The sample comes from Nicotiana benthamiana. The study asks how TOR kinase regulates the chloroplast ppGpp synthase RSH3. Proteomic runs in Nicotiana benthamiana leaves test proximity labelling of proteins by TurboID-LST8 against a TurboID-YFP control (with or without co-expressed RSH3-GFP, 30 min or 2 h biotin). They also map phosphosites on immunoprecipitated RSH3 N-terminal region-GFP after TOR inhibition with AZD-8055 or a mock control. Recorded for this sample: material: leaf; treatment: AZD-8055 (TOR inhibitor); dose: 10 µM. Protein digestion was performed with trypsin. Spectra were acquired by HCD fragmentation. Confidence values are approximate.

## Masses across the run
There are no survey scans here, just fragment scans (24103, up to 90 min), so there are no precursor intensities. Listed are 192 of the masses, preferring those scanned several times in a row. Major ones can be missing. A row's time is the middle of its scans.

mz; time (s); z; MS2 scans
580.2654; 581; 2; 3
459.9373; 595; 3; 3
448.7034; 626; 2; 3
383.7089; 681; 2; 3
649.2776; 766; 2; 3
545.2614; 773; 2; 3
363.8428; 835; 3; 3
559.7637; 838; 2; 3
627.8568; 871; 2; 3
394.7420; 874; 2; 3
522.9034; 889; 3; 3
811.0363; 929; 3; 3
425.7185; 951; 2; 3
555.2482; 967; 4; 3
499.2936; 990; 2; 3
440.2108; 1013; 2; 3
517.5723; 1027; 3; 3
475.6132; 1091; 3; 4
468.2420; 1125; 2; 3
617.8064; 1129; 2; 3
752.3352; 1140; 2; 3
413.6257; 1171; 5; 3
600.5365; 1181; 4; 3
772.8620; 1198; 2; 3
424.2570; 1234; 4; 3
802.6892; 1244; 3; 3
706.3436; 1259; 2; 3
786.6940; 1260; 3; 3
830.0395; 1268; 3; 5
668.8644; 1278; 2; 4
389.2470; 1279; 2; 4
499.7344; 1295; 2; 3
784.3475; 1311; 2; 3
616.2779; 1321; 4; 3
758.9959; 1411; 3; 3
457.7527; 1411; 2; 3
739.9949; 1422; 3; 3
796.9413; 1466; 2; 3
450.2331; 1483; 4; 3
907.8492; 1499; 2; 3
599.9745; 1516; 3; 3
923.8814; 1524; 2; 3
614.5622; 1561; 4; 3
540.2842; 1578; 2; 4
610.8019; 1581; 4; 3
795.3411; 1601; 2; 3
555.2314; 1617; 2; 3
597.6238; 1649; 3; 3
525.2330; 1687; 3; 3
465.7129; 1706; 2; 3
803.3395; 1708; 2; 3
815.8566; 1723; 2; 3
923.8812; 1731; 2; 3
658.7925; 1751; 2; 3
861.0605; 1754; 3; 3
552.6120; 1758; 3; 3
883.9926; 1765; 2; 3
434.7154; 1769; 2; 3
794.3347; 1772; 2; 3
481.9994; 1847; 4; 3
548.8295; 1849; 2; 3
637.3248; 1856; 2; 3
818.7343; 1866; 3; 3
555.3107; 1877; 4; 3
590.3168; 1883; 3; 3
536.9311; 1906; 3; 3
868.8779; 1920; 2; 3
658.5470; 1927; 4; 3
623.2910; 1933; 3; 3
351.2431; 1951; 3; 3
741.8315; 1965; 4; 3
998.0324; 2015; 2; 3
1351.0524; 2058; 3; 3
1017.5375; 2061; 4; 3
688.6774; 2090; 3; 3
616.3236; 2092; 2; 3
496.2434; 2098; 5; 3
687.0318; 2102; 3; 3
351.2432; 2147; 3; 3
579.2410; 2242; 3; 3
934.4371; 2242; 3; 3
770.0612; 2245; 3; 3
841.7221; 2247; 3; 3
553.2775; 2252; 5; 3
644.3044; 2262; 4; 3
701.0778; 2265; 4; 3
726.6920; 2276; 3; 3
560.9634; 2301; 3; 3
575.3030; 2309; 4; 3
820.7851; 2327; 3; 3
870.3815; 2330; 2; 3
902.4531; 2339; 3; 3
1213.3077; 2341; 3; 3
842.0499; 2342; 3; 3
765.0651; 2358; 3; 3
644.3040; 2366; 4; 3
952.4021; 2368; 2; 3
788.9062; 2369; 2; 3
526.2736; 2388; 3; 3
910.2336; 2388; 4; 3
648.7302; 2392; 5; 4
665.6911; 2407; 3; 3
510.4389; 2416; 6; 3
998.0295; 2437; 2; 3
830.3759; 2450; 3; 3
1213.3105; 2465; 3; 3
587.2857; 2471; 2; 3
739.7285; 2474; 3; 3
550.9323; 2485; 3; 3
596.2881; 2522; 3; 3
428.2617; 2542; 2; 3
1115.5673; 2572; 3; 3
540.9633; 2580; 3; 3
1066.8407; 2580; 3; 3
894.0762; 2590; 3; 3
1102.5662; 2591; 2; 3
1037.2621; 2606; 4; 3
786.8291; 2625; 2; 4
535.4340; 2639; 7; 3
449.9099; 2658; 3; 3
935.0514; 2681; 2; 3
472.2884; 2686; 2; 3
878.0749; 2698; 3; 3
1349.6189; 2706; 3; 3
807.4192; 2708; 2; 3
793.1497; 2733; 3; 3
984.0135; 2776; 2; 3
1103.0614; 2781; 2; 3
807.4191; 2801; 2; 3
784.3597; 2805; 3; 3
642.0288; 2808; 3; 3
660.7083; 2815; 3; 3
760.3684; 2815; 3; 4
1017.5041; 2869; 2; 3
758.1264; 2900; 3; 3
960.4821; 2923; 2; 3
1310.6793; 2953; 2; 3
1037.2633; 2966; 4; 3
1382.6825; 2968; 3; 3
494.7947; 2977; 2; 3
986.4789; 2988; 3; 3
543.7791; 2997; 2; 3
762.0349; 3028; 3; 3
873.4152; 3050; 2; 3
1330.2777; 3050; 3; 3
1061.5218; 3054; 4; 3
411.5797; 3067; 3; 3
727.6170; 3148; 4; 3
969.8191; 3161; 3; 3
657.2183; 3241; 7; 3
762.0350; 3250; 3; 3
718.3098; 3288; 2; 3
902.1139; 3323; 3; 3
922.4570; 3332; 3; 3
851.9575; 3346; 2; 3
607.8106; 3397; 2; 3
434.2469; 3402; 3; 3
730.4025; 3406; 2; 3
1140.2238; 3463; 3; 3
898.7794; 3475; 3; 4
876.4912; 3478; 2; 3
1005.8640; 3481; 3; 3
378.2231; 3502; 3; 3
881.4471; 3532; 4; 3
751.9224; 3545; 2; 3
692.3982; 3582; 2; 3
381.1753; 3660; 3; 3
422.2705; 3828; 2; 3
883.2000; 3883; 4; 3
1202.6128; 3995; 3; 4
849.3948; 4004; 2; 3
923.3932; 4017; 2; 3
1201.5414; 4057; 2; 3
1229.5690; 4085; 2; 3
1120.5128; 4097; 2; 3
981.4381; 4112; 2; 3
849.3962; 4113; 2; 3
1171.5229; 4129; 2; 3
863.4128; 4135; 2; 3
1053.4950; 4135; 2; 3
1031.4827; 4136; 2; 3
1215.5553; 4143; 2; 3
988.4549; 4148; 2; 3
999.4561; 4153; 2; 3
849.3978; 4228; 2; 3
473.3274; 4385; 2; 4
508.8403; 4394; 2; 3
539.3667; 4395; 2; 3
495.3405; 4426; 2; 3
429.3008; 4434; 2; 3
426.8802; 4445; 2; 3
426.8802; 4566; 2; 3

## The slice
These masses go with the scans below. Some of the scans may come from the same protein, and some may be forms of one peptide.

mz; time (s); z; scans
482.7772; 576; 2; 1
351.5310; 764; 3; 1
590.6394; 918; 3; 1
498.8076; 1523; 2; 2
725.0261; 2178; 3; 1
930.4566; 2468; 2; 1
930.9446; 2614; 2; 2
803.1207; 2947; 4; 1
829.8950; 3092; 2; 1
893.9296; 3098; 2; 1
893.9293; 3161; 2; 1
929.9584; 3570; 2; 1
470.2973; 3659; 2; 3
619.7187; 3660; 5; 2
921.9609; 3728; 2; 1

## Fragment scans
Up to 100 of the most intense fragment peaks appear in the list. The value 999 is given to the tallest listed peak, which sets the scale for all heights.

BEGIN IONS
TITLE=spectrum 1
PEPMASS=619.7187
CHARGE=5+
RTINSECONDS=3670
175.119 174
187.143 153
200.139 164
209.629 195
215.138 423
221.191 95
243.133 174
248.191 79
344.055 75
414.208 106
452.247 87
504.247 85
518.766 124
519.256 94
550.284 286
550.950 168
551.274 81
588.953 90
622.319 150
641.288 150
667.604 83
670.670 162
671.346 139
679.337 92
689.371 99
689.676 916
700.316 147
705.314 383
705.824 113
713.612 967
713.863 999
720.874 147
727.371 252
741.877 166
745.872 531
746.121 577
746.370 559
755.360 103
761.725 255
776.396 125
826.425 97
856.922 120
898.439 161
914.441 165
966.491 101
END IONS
Top hit: no confident match

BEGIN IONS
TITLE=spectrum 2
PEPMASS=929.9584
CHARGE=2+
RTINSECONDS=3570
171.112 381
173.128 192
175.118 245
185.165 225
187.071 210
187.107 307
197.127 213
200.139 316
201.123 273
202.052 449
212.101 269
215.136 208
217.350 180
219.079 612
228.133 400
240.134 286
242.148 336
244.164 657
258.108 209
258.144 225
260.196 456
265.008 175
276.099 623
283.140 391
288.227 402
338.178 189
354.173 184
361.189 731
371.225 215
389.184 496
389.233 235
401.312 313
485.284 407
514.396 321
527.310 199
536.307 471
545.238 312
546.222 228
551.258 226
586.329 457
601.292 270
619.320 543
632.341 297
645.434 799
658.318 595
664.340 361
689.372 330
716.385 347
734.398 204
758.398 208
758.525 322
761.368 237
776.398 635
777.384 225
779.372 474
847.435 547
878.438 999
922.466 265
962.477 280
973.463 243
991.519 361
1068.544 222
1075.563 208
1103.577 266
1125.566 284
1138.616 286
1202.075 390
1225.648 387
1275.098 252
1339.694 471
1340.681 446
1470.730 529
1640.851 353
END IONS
Top hit: AM[+15.9949]GIMNSFINDIFEKL (99%)
Annotated peaks:
260.20	y2
389.23	y3
536.31	y4
1138.62	y9
1225.65	y10
1339.69	y11
1470.73	y12
1640.85	y14
219.08	b2
276.10	b3
389.18	b4
371.23	y3-H2O
212.10	b3-CH4SO
361.19	a4

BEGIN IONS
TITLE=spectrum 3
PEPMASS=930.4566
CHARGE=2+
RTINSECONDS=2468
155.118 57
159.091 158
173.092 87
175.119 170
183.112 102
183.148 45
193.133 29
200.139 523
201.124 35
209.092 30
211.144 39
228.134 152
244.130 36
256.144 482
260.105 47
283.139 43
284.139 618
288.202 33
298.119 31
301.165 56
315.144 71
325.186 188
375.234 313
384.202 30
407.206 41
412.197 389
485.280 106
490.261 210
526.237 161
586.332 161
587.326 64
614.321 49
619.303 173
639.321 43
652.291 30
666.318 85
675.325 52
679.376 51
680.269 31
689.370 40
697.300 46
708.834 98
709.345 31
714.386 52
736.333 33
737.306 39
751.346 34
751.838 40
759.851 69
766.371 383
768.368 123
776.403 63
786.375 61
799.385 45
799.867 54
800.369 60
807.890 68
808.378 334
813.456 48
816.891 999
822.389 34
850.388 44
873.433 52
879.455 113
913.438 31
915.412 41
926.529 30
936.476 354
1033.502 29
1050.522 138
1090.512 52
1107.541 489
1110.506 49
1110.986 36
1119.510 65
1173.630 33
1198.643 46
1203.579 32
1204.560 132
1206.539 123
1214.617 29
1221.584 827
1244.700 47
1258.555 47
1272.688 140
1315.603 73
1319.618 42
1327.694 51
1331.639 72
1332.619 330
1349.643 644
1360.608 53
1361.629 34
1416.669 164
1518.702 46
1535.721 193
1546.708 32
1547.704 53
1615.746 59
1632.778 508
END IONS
Top hit: NLPWQNGNGLFEDSLR (99%)
Annotated peaks:
175.12	y1
288.20	y2
375.23	y3
490.26	y4
619.30	y5
766.37	y6
879.46	y7
936.48	y8
1050.52	y9
1107.54	y10
1221.58	y11
1349.64	y12
675.33	y12++
1535.72	y13
768.37	y13++
1632.78	y14
816.89	y14++
873.43	y15++
228.13	b2
325.19	b3
639.32	b5
1033.50	y9-NH3
1090.51	y10-NH3
1203.58	y11-H2O
1204.56	y11-NH3
1331.64	y12-H2O
1332.62	y12-NH3
666.32	y12-H2O++
1518.70	y13-NH3
759.85	y13-NH3++
1615.75	y14-NH3
807.89	y14-H2O++
808.38	y14-NH3++
200.14	a2
183.11	int(SL-H2O)
183.15	int(LP-CO)
201.12	int(SL)
211.14	int(LP)
256.14	int(PW-CO)
284.14	int(PW)
315.14	int(WQ)
412.20	int(PWQ)
526.24	int(PWQN)
697.30	int(PWQNGN)
159.09	W immonium

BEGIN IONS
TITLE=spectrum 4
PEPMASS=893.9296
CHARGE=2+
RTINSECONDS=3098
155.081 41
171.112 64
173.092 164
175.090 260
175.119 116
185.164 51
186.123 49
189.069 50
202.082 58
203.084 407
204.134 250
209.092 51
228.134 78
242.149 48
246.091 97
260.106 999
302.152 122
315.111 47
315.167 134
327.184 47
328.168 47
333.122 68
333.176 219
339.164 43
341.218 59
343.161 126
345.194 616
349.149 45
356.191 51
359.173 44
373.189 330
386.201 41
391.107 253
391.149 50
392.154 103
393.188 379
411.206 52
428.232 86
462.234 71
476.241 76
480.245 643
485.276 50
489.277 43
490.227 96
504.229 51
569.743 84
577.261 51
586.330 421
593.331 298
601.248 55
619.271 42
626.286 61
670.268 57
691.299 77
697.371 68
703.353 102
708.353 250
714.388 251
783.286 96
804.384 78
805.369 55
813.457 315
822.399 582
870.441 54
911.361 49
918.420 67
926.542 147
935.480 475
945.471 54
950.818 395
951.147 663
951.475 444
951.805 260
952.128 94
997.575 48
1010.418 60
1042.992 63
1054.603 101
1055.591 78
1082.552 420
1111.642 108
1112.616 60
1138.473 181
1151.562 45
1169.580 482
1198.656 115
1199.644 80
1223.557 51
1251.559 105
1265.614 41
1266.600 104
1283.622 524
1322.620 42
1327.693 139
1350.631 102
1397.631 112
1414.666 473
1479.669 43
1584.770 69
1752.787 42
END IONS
Top hit: AMGIMNSFINDIFEK[+57.0215] (75%)
Annotated peaks:
204.13	y1
333.18	y2
480.25	y3
593.33	y4
708.35	y5
822.40	y6
935.48	y7
1082.55	y8
1169.58	y9
1283.62	y10
1414.67	y11
1584.77	y13
203.08	b2
260.11	b3
373.19	b4
504.23	b5
186.12	y1-H2O
315.17	y2-H2O
462.23	y3-H2O
804.38	y6-H2O
805.37	y6-NH3
1151.56	y9-H2O
1265.61	y10-H2O
1266.60	y10-NH3
1397.63	y11-NH3
601.25	b6-NH3
175.09	a2
345.19	a4
171.11	int(GI)
189.07	int(MG)
202.08	int(NS)
228.13	int(IN)
246.09	int(MN)
302.15	int(MGI)
315.11	int(MNS-H2O)
333.12	int(MNS)
343.16	int(IND)
349.15	int(NSF)
359.17	int(IMN)
490.23	int(FIND)

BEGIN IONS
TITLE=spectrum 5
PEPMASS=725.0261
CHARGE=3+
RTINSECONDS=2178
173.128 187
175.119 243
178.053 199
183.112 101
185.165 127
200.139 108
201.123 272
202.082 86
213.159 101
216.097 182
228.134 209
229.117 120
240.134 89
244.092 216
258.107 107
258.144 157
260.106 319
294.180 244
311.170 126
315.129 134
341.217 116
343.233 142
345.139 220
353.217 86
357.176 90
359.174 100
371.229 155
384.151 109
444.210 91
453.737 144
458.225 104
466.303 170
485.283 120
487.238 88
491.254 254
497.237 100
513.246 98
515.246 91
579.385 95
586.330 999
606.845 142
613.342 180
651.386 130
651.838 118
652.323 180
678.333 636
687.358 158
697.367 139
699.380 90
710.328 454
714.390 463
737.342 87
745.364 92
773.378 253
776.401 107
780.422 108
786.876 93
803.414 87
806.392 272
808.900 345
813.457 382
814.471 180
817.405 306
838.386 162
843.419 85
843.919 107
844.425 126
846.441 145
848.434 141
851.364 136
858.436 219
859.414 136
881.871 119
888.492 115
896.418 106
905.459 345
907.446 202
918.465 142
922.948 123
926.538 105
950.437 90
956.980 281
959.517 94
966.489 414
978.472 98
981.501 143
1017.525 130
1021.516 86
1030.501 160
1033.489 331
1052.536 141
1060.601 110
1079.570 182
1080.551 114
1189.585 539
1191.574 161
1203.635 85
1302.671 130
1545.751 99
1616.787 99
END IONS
Top hit: ISQEVAGDALGDEFKGYVFK (90%)
Annotated peaks:
294.18	y2
888.49	y7
1017.53	y8
1189.59	y10
1302.67	y11
651.84	y11++
687.36	y12++
1545.75	y14
773.38	y14++
1616.79	y15
808.90	y15++
858.44	y16++
922.95	y17++
1030.50	y19++
201.12	b2
458.23	b4
978.47	y18-NH3++
183.11	b2-H2O
311.17	b3-H2O
966.49	b10-H2O
173.13	a2
228.13	int(VAG)
244.09	int(AGD)
315.13	int(AGDA)
345.14	int(SQE)
357.18	int(QEV)
444.21	int(SQEV)

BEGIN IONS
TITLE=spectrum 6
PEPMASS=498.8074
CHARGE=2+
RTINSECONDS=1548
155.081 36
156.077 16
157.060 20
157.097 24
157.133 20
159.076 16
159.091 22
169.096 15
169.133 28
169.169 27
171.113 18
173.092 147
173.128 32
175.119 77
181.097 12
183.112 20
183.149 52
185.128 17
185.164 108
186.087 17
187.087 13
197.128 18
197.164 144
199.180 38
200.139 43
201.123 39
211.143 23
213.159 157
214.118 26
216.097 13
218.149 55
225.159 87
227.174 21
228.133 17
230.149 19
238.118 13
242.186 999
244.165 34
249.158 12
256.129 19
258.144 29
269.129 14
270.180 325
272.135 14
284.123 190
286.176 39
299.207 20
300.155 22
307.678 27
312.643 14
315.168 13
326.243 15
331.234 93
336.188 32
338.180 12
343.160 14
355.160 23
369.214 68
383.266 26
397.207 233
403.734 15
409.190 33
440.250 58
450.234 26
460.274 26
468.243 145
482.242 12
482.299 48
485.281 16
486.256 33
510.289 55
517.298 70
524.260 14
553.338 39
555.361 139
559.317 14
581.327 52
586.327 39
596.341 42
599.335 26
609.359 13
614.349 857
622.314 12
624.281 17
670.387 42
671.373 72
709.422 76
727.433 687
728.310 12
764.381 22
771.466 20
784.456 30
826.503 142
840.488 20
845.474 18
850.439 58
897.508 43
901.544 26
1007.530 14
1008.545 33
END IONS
Top hit: [+57.0215]-LVLPGELAK (85%)
Annotated peaks:
218.15	y2
331.23	y3
460.27	y4
517.30	y5
614.35	y6
307.68	y6++
727.43	y7
826.50	y8
171.11	b1
270.18	b2
383.27	b3
200.14	y2-H2O
201.12	y2-NH3
596.34	y6-H2O
709.42	y7-H2O
242.19	a2
155.08	int(PG)
157.13	int(LA-CO)
183.15	int(LP-CO)
185.13	int(LA)
185.16	int(VL-CO)
211.14	int(LP)
213.16	int(VL)
284.12	int(PGE)
300.16	int(GEL)
397.21	int(LPGE)
468.24	int(PGELA)

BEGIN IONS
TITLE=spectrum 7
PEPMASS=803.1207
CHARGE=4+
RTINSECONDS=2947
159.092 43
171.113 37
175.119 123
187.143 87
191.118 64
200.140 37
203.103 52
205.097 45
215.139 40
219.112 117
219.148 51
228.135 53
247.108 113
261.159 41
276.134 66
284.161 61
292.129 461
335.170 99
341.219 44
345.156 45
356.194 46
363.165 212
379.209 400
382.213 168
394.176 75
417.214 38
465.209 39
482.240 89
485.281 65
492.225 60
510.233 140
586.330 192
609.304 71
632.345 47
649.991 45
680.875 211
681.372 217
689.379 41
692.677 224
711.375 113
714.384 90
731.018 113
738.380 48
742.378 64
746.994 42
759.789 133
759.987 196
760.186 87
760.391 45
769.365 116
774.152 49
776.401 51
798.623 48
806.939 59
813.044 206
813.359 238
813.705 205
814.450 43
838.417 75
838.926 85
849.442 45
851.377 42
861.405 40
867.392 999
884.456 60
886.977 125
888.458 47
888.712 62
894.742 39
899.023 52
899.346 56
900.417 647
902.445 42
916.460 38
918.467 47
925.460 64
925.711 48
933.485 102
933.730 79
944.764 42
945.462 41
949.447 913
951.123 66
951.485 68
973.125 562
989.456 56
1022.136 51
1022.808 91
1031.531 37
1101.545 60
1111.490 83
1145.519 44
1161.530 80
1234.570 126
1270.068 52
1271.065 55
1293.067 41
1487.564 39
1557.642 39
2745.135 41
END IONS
Top hit: SGFAFVYMDDERDAEDAIQGLDRIDFGR as its M+1 isotope (99%)
Annotated peaks:
175.12	y1
379.21	y3
382.21	y6++
680.88	y12++
738.38	y13++
838.42	y15++
692.68	y18+++
731.02	y19+++
769.37	y20+++
813.04	y21+++
867.39	y22+++
900.42	y23+++
949.45	y24+++
973.13	y25+++
1022.14	y26+++
292.13	b3
363.17	b4
510.23	b5
609.30	b6
861.41	y7-NH3
1031.53	y9-NH3
345.16	b4-H2O
492.23	b5-H2O
1293.07	b23-NH3++
335.17	a4
482.24	a5
798.62	precursor-NH3++++
171.11	int(GL)
191.12	int(FA-CO)
205.10	int(GF)
219.11	int(FA)
276.13	int(GFA)
394.18	int(VYM)
681.37	y12++ 13C
838.93	y15++ 13C

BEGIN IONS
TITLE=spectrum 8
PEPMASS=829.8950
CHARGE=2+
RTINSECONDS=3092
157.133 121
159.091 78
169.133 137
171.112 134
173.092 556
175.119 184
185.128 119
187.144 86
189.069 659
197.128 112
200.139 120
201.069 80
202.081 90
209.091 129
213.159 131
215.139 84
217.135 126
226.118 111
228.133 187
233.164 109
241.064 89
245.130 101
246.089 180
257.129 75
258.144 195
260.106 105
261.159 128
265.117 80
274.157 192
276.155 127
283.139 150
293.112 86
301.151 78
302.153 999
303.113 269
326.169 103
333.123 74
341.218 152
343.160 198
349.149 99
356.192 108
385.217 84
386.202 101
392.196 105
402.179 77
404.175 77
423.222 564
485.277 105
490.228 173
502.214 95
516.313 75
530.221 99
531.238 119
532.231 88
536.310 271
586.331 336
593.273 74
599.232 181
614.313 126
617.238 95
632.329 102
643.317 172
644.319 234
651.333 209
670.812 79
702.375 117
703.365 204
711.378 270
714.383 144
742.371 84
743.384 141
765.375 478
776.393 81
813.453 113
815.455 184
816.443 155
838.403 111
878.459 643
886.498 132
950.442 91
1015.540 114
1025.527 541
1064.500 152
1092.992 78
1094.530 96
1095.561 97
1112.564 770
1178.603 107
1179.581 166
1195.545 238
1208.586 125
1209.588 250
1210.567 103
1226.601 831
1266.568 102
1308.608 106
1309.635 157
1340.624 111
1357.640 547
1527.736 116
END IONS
Top hit: MGIMNSFINDIFEK (99%)
Annotated peaks:
276.16	y2
423.22	y3
536.31	y4
651.33	y5
765.38	y6
878.46	y7
1025.53	y8
1112.56	y9
1226.60	y10
1357.64	y11
1527.74	y13
189.07	b2
302.15	b3
258.14	y2-H2O
1208.59	y10-H2O
1340.62	y11-NH3
670.81	y11-NH3++
617.24	b6-NH3
274.16	a3
171.11	int(GI)
200.14	int(IN-CO)
202.08	int(NS)
217.14	int(IM-CO)
228.13	int(IN)
233.16	int(FI-CO)
245.13	int(IM)
246.09	int(MN)
261.16	int(FI)
333.12	int(MNS)
343.16	int(IND)
349.15	int(NSF)
490.23	int(FIND)

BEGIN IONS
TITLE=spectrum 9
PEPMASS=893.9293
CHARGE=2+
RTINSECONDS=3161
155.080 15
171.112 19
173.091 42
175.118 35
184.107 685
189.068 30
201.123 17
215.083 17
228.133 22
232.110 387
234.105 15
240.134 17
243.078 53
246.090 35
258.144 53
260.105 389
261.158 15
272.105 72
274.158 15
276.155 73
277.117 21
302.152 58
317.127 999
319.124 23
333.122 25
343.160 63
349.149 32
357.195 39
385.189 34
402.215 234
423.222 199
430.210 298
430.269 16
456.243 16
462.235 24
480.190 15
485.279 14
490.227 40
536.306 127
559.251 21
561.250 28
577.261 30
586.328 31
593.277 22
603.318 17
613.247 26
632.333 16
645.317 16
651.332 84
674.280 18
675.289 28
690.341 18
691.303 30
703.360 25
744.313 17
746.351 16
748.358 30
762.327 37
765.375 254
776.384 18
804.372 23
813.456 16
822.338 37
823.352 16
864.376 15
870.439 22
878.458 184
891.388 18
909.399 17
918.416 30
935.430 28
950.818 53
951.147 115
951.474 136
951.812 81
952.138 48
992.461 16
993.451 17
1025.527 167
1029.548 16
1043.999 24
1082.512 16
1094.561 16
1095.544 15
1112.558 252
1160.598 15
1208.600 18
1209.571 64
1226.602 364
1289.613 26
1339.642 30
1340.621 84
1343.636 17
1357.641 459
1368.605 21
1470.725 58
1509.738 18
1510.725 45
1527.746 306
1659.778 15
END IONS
Top hit: AM[+57.0215]GIMNSFINDIFEK (40%) / [+57.0215]-AMGIMNSFINDIFEK (30%)
The doubt is over which residue is modified.
Annotated peaks for the first candidate:
276.16	y2
423.22	y3
536.31	y4
651.33	y5
765.38	y6
878.46	y7
1025.53	y8
1112.56	y9
1226.60	y10
1357.64	y11
1470.73	y12
1527.75	y13
260.11	b2
317.13	b3
430.21	b4
561.25	b5
675.29	b6
762.33	b7
909.40	b8
258.14	y2-H2O
1208.60	y10-H2O
1209.57	y10-NH3
1339.64	y11-H2O
1340.62	y11-NH3
1509.74	y13-H2O
1510.73	y13-NH3
744.31	b7-H2O
891.39	b8-H2O
232.11	a2
402.22	a4
171.11	int(GI)
228.13	int(IN)
246.09	int(M[+57.0215]G)
261.16	int(FI)
277.12	int(FE)
302.15	int(GIM)
333.12	int(MNS)
343.16	int(IND)
349.15	int(NSF)
456.24	int(INDI)
462.24	int(NSFI)
480.19	int(MNSF)
490.23	int(FIND)

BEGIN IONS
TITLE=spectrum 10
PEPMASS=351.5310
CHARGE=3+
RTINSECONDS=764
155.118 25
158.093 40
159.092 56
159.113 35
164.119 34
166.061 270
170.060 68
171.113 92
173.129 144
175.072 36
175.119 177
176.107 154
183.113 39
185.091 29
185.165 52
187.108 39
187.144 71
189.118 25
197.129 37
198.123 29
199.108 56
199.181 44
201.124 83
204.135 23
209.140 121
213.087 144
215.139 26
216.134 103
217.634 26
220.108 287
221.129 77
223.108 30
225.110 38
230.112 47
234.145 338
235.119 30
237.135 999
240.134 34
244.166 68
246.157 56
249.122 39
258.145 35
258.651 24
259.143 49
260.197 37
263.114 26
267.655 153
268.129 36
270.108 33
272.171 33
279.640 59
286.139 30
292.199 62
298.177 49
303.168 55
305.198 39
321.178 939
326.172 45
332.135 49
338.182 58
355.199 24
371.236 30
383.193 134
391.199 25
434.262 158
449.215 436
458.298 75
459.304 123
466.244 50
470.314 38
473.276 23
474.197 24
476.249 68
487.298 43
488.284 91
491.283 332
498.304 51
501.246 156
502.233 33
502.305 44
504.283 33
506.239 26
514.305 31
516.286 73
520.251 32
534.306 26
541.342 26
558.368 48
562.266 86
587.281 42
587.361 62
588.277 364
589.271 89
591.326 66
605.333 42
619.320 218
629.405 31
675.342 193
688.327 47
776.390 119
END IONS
Top hit: VHPDIGISSK (99%)
Annotated peaks:
234.15	y2
321.18	y3
434.26	y4
217.63	y4++
491.28	y5
237.14	b2
449.22	b4
225.11	b4++
619.32	b6
216.13	y2-H2O
303.17	y3-H2O
473.28	y5-H2O
209.14	a2
591.33	a6
240.13	int(GIS-H2O)
258.15	int(GIS)
286.14	int(DIG)
326.17	int(PDI)
383.19	int(PDIG)

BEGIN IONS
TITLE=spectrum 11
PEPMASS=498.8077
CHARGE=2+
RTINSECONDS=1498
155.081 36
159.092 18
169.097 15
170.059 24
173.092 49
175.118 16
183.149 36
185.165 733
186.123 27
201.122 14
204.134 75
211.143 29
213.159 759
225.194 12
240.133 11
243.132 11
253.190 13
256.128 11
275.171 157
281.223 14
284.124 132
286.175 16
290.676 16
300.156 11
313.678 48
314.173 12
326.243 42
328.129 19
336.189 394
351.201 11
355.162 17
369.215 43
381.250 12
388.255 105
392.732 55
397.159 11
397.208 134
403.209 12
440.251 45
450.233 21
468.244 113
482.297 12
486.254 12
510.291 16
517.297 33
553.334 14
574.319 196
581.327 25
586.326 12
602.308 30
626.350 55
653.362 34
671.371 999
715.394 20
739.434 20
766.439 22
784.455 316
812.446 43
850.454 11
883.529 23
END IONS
Top hit: not identified

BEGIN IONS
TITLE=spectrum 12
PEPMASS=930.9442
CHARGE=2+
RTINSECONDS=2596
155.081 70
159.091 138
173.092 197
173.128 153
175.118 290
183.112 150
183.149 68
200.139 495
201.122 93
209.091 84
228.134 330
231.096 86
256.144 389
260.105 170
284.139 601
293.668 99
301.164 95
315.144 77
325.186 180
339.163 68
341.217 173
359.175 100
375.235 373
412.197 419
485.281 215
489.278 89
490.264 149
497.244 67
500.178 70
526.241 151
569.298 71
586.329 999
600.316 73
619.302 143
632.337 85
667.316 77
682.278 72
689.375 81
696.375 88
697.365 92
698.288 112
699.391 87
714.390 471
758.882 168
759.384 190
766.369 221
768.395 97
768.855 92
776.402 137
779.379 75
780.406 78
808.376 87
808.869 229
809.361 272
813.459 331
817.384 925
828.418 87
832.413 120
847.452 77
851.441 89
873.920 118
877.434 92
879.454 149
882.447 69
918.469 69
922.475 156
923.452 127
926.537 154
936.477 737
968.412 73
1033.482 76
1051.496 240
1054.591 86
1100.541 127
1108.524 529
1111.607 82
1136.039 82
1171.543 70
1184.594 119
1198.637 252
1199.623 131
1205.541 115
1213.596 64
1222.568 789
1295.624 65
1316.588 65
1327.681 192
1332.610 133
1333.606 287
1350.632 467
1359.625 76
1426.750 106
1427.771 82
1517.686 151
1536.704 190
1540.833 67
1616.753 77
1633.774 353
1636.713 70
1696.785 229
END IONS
Against scan 3, the neutral mass is about 0.98 Da heavier. Shared peaks include scan 3's b3, y1, y3, y4, y5, y6, y7 and y8. Shifted by that mass: scan 3's y9 to 1051.50, y10 to 1108.52, y11 to 1222.57, y12 to 1350.63, y13 to 1536.70.
Top hit: NLPWQNGN[+0.9840]GLFEDSLR (99%)
Annotated peaks:
175.12	y1
375.24	y3
490.26	y4
619.30	y5
766.37	y6
879.45	y7
936.48	y8
1051.50	y9
1108.52	y10
1222.57	y11
1350.63	y12
1536.70	y13
768.86	y13++
817.38	y14++
873.92	y15++
228.13	b2
325.19	b3
918.47	y8-H2O
1033.48	y9-H2O
1205.54	y11-NH3
1332.61	y12-H2O
1333.61	y12-NH3
808.38	y14-H2O++
808.87	y14-NH3++
200.14	a2
173.13	int(SL-CO)
183.11	int(SL-H2O)
201.12	int(SL)
256.14	int(PW-CO)
284.14	int(PW)
315.14	int(WQ)
412.20	int(PWQ)
526.24	int(PWQN)
698.29	int(PWQNGN[+0.9840])
159.09	W immonium

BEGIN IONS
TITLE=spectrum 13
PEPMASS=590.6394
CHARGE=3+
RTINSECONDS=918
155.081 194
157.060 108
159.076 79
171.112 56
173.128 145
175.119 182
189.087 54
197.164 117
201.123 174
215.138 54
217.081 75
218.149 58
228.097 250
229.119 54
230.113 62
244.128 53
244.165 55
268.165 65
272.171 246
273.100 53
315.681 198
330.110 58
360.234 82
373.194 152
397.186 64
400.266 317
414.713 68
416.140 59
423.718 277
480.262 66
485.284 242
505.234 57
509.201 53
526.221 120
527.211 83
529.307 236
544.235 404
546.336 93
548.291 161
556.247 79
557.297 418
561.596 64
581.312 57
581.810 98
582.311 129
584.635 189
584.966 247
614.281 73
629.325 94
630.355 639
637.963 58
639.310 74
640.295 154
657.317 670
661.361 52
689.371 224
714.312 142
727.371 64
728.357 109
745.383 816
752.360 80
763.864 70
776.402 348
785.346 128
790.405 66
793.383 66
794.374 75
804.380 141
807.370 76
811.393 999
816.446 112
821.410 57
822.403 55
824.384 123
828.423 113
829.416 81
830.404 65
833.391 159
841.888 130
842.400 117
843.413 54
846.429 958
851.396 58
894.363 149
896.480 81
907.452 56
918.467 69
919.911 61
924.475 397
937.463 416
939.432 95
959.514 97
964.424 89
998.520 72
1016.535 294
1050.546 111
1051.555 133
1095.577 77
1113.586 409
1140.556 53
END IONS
Top hit: KGENDLPGLTDTEKPR (99%)
Annotated peaks:
175.12	y1
272.17	y2
400.27	y3
529.31	y4
630.36	y5
315.68	y5++
745.38	y6
373.19	y6++
846.43	y7
423.72	y7++
959.51	y8
480.26	y8++
1016.54	y9
1113.59	y10
557.30	y10++
821.41	y15++
544.24	b5
657.32	b6
811.39	b8
924.48	b9
1140.56	b11
727.37	y6-H2O
728.36	y6-NH3
828.42	y7-H2O
414.71	y7-H2O++
998.52	y9-H2O
1095.58	y10-H2O
548.29	y10-H2O++
526.22	b5-H2O
527.21	b5-NH3
639.31	b6-H2O
640.30	b6-NH3
793.38	b8-H2O
907.45	b9-NH3
629.33	a6
896.48	a9
584.64	precursor-H2O+++
584.97	precursor-NH3+++
155.08	int(PG)
171.11	int(GL)
189.09	int(TD-CO)
201.12	int(DL-CO)
215.14	int(LT)
217.08	int(TD)
229.12	int(DL)
268.17	int(LPG)
416.14	int(GEND)

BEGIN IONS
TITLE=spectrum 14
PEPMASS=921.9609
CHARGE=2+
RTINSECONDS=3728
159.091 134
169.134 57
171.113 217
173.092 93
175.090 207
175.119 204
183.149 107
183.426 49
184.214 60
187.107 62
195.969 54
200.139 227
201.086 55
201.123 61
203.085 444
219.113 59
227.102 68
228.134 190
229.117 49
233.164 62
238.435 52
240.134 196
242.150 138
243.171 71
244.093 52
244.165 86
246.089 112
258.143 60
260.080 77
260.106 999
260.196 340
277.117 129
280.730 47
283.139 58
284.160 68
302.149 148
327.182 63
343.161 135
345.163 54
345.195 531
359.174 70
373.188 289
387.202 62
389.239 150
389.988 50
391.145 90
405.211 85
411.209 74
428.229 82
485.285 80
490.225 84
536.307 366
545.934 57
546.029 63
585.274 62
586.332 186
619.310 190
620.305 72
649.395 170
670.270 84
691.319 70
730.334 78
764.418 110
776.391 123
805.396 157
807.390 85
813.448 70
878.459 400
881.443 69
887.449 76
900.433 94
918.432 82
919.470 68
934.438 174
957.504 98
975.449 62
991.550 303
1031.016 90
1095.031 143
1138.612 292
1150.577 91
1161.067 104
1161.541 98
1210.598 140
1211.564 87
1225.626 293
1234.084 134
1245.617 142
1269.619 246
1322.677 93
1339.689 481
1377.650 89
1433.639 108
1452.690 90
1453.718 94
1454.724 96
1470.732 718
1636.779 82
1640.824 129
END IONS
Relative to scan 2, the neutral mass is about 15.99 Da lighter. The peaks in common include scan 2's y2, y3, y4, y9, y11, y12 and y14. Moved by the same mass: scan 2's b2 to 203.09, b3 to 260.11, b4 to 373.19.
Top hit: AMGIMNSFINDIFEKL (99%)
Annotated peaks:
260.20	y2
389.24	y3
536.31	y4
649.40	y5
764.42	y6
878.46	y7
991.55	y8
1138.61	y9
1339.69	y11
1470.73	y12
1640.82	y14
203.09	b2
260.11	b3
373.19	b4
243.17	y2-NH3
175.09	a2
345.20	a4
171.11	int(GI)
200.14	int(IN-CO)
201.12	int(DI-CO)
228.13	int(IN)
229.12	int(DI)
240.13	int(EK-H2O)
246.09	int(MN)
258.14	int(EK)
277.12	int(FE)
343.16	int(IND)
359.17	int(IMN)
387.20	int(FEK-H2O)
405.21	int(FEK)
490.23	int(FIND)

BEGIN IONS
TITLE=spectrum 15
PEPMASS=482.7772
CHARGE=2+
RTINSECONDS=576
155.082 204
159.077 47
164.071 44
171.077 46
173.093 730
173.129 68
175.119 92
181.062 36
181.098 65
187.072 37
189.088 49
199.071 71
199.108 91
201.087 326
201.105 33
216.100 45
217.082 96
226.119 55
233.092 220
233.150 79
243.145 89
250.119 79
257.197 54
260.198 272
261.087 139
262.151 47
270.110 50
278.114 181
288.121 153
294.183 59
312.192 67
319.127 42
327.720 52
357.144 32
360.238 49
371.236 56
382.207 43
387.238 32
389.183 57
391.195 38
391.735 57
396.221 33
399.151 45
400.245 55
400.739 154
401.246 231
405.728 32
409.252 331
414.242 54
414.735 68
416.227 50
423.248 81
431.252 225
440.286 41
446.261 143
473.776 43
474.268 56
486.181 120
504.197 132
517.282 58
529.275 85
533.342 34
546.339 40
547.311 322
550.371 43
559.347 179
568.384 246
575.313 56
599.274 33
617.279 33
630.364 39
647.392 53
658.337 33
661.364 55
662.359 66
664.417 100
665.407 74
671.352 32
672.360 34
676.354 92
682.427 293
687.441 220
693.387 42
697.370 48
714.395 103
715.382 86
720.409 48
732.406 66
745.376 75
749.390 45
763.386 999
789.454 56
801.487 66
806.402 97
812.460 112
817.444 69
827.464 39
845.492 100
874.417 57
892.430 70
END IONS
Top hit: YNKKPTIT (99%)
Annotated peaks:
233.15	y2
431.25	y4
559.35	y5
687.44	y6
801.49	y7
401.25	y7++
278.11	b2
732.41	b6
845.49	b7
423.25	b7++
261.09	b2-NH3
389.18	b3-NH3
517.28	b4-NH3
714.40	b6-H2O
715.38	b6-NH3
414.24	b7-H2O++
414.74	b7-NH3++
250.12	a2
473.78	precursor-H2O++
474.27	precursor-NH3++
294.18	int(PTI-H2O)
312.19	int(PTI)
440.29	int(KPTI)

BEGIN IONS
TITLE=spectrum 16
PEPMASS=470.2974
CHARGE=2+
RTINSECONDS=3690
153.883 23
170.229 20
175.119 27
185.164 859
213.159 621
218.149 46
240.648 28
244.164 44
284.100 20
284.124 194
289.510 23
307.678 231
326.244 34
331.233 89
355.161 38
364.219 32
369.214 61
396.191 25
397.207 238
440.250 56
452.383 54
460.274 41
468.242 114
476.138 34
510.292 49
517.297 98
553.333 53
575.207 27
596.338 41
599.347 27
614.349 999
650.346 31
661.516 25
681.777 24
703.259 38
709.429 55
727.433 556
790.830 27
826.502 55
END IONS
Against scan 6, this peptide measures about 57.02 Da lighter. The peaks in common include scan 6's y2, y3, y4, y5, y6, y6++, y7 and y8. Shifted by that mass: that scan's b2 to 213.16, b3 to 326.24.
Top hit: LVLPGELAK (99%)
Annotated peaks:
218.15	y2
331.23	y3
460.27	y4
517.30	y5
614.35	y6
307.68	y6++
727.43	y7
364.22	y7++
826.50	y8
213.16	b2
326.24	b3
596.34	y6-H2O
709.43	y7-H2O
185.16	a2
284.12	int(PGE)
397.21	int(LPGE)
468.24	int(PGELA)

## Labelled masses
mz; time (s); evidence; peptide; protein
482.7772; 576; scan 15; YNKKPTIT; H2b
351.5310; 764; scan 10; VHPDIGISSK; H2b
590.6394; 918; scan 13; KGENDLPGLTDTEKPR; 40S ribosomal protein S6 (A0A1S3YRP9)
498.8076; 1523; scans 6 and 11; [+57.0215]-LVLPGELAK; H2b
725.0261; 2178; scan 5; ISQEVAGDALGDEFKGYVFK; 40S ribosomal protein S6 (A0A1S3YRP9)
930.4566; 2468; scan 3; NLPWQNGNGLFEDSLR; aly
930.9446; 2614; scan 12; NLPWQNGN[+0.9840]GLFEDSLR; aly
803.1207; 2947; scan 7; SGFAFVYMDDERDAEDAIQGLDRIDFGR as its M+1 isotope; Serine/arginine-rich splicing factor RS31-like isoform X1 (A0A1U7YCM9)
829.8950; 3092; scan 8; MGIMNSFINDIFEK; H2b
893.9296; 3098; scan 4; AMGIMNSFINDIFEK[+57.0215] (uncertain); H2b, if the peptide is right
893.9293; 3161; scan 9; AM[+57.0215]GIMNSFINDIFEK (only a guess); H2b, if the peptide is right
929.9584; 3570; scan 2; AM[+15.9949]GIMNSFINDIFEKL; H2b
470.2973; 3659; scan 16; LVLPGELAK; H2b
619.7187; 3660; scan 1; unassigned; -
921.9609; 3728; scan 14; AMGIMNSFINDIFEKL; H2b

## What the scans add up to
- Scans 2, 6, 8, 10, 14, 15 and 16: 5 peptides of Histone H2B (H2b, A2IBL2, Nicotiana benthamiana). These scans cover residues 71-96, 106-113 and 123-131 of its 147 residues. Scans 4 and 9 may belong here too.
- Scans 5 and 13: 2 peptides of 40S ribosomal protein S6 (LOC107778999, A0A1S3YRP9, Nicotiana tabacum). These scans cover residues 32-51 and 118-133 of its 249 residues.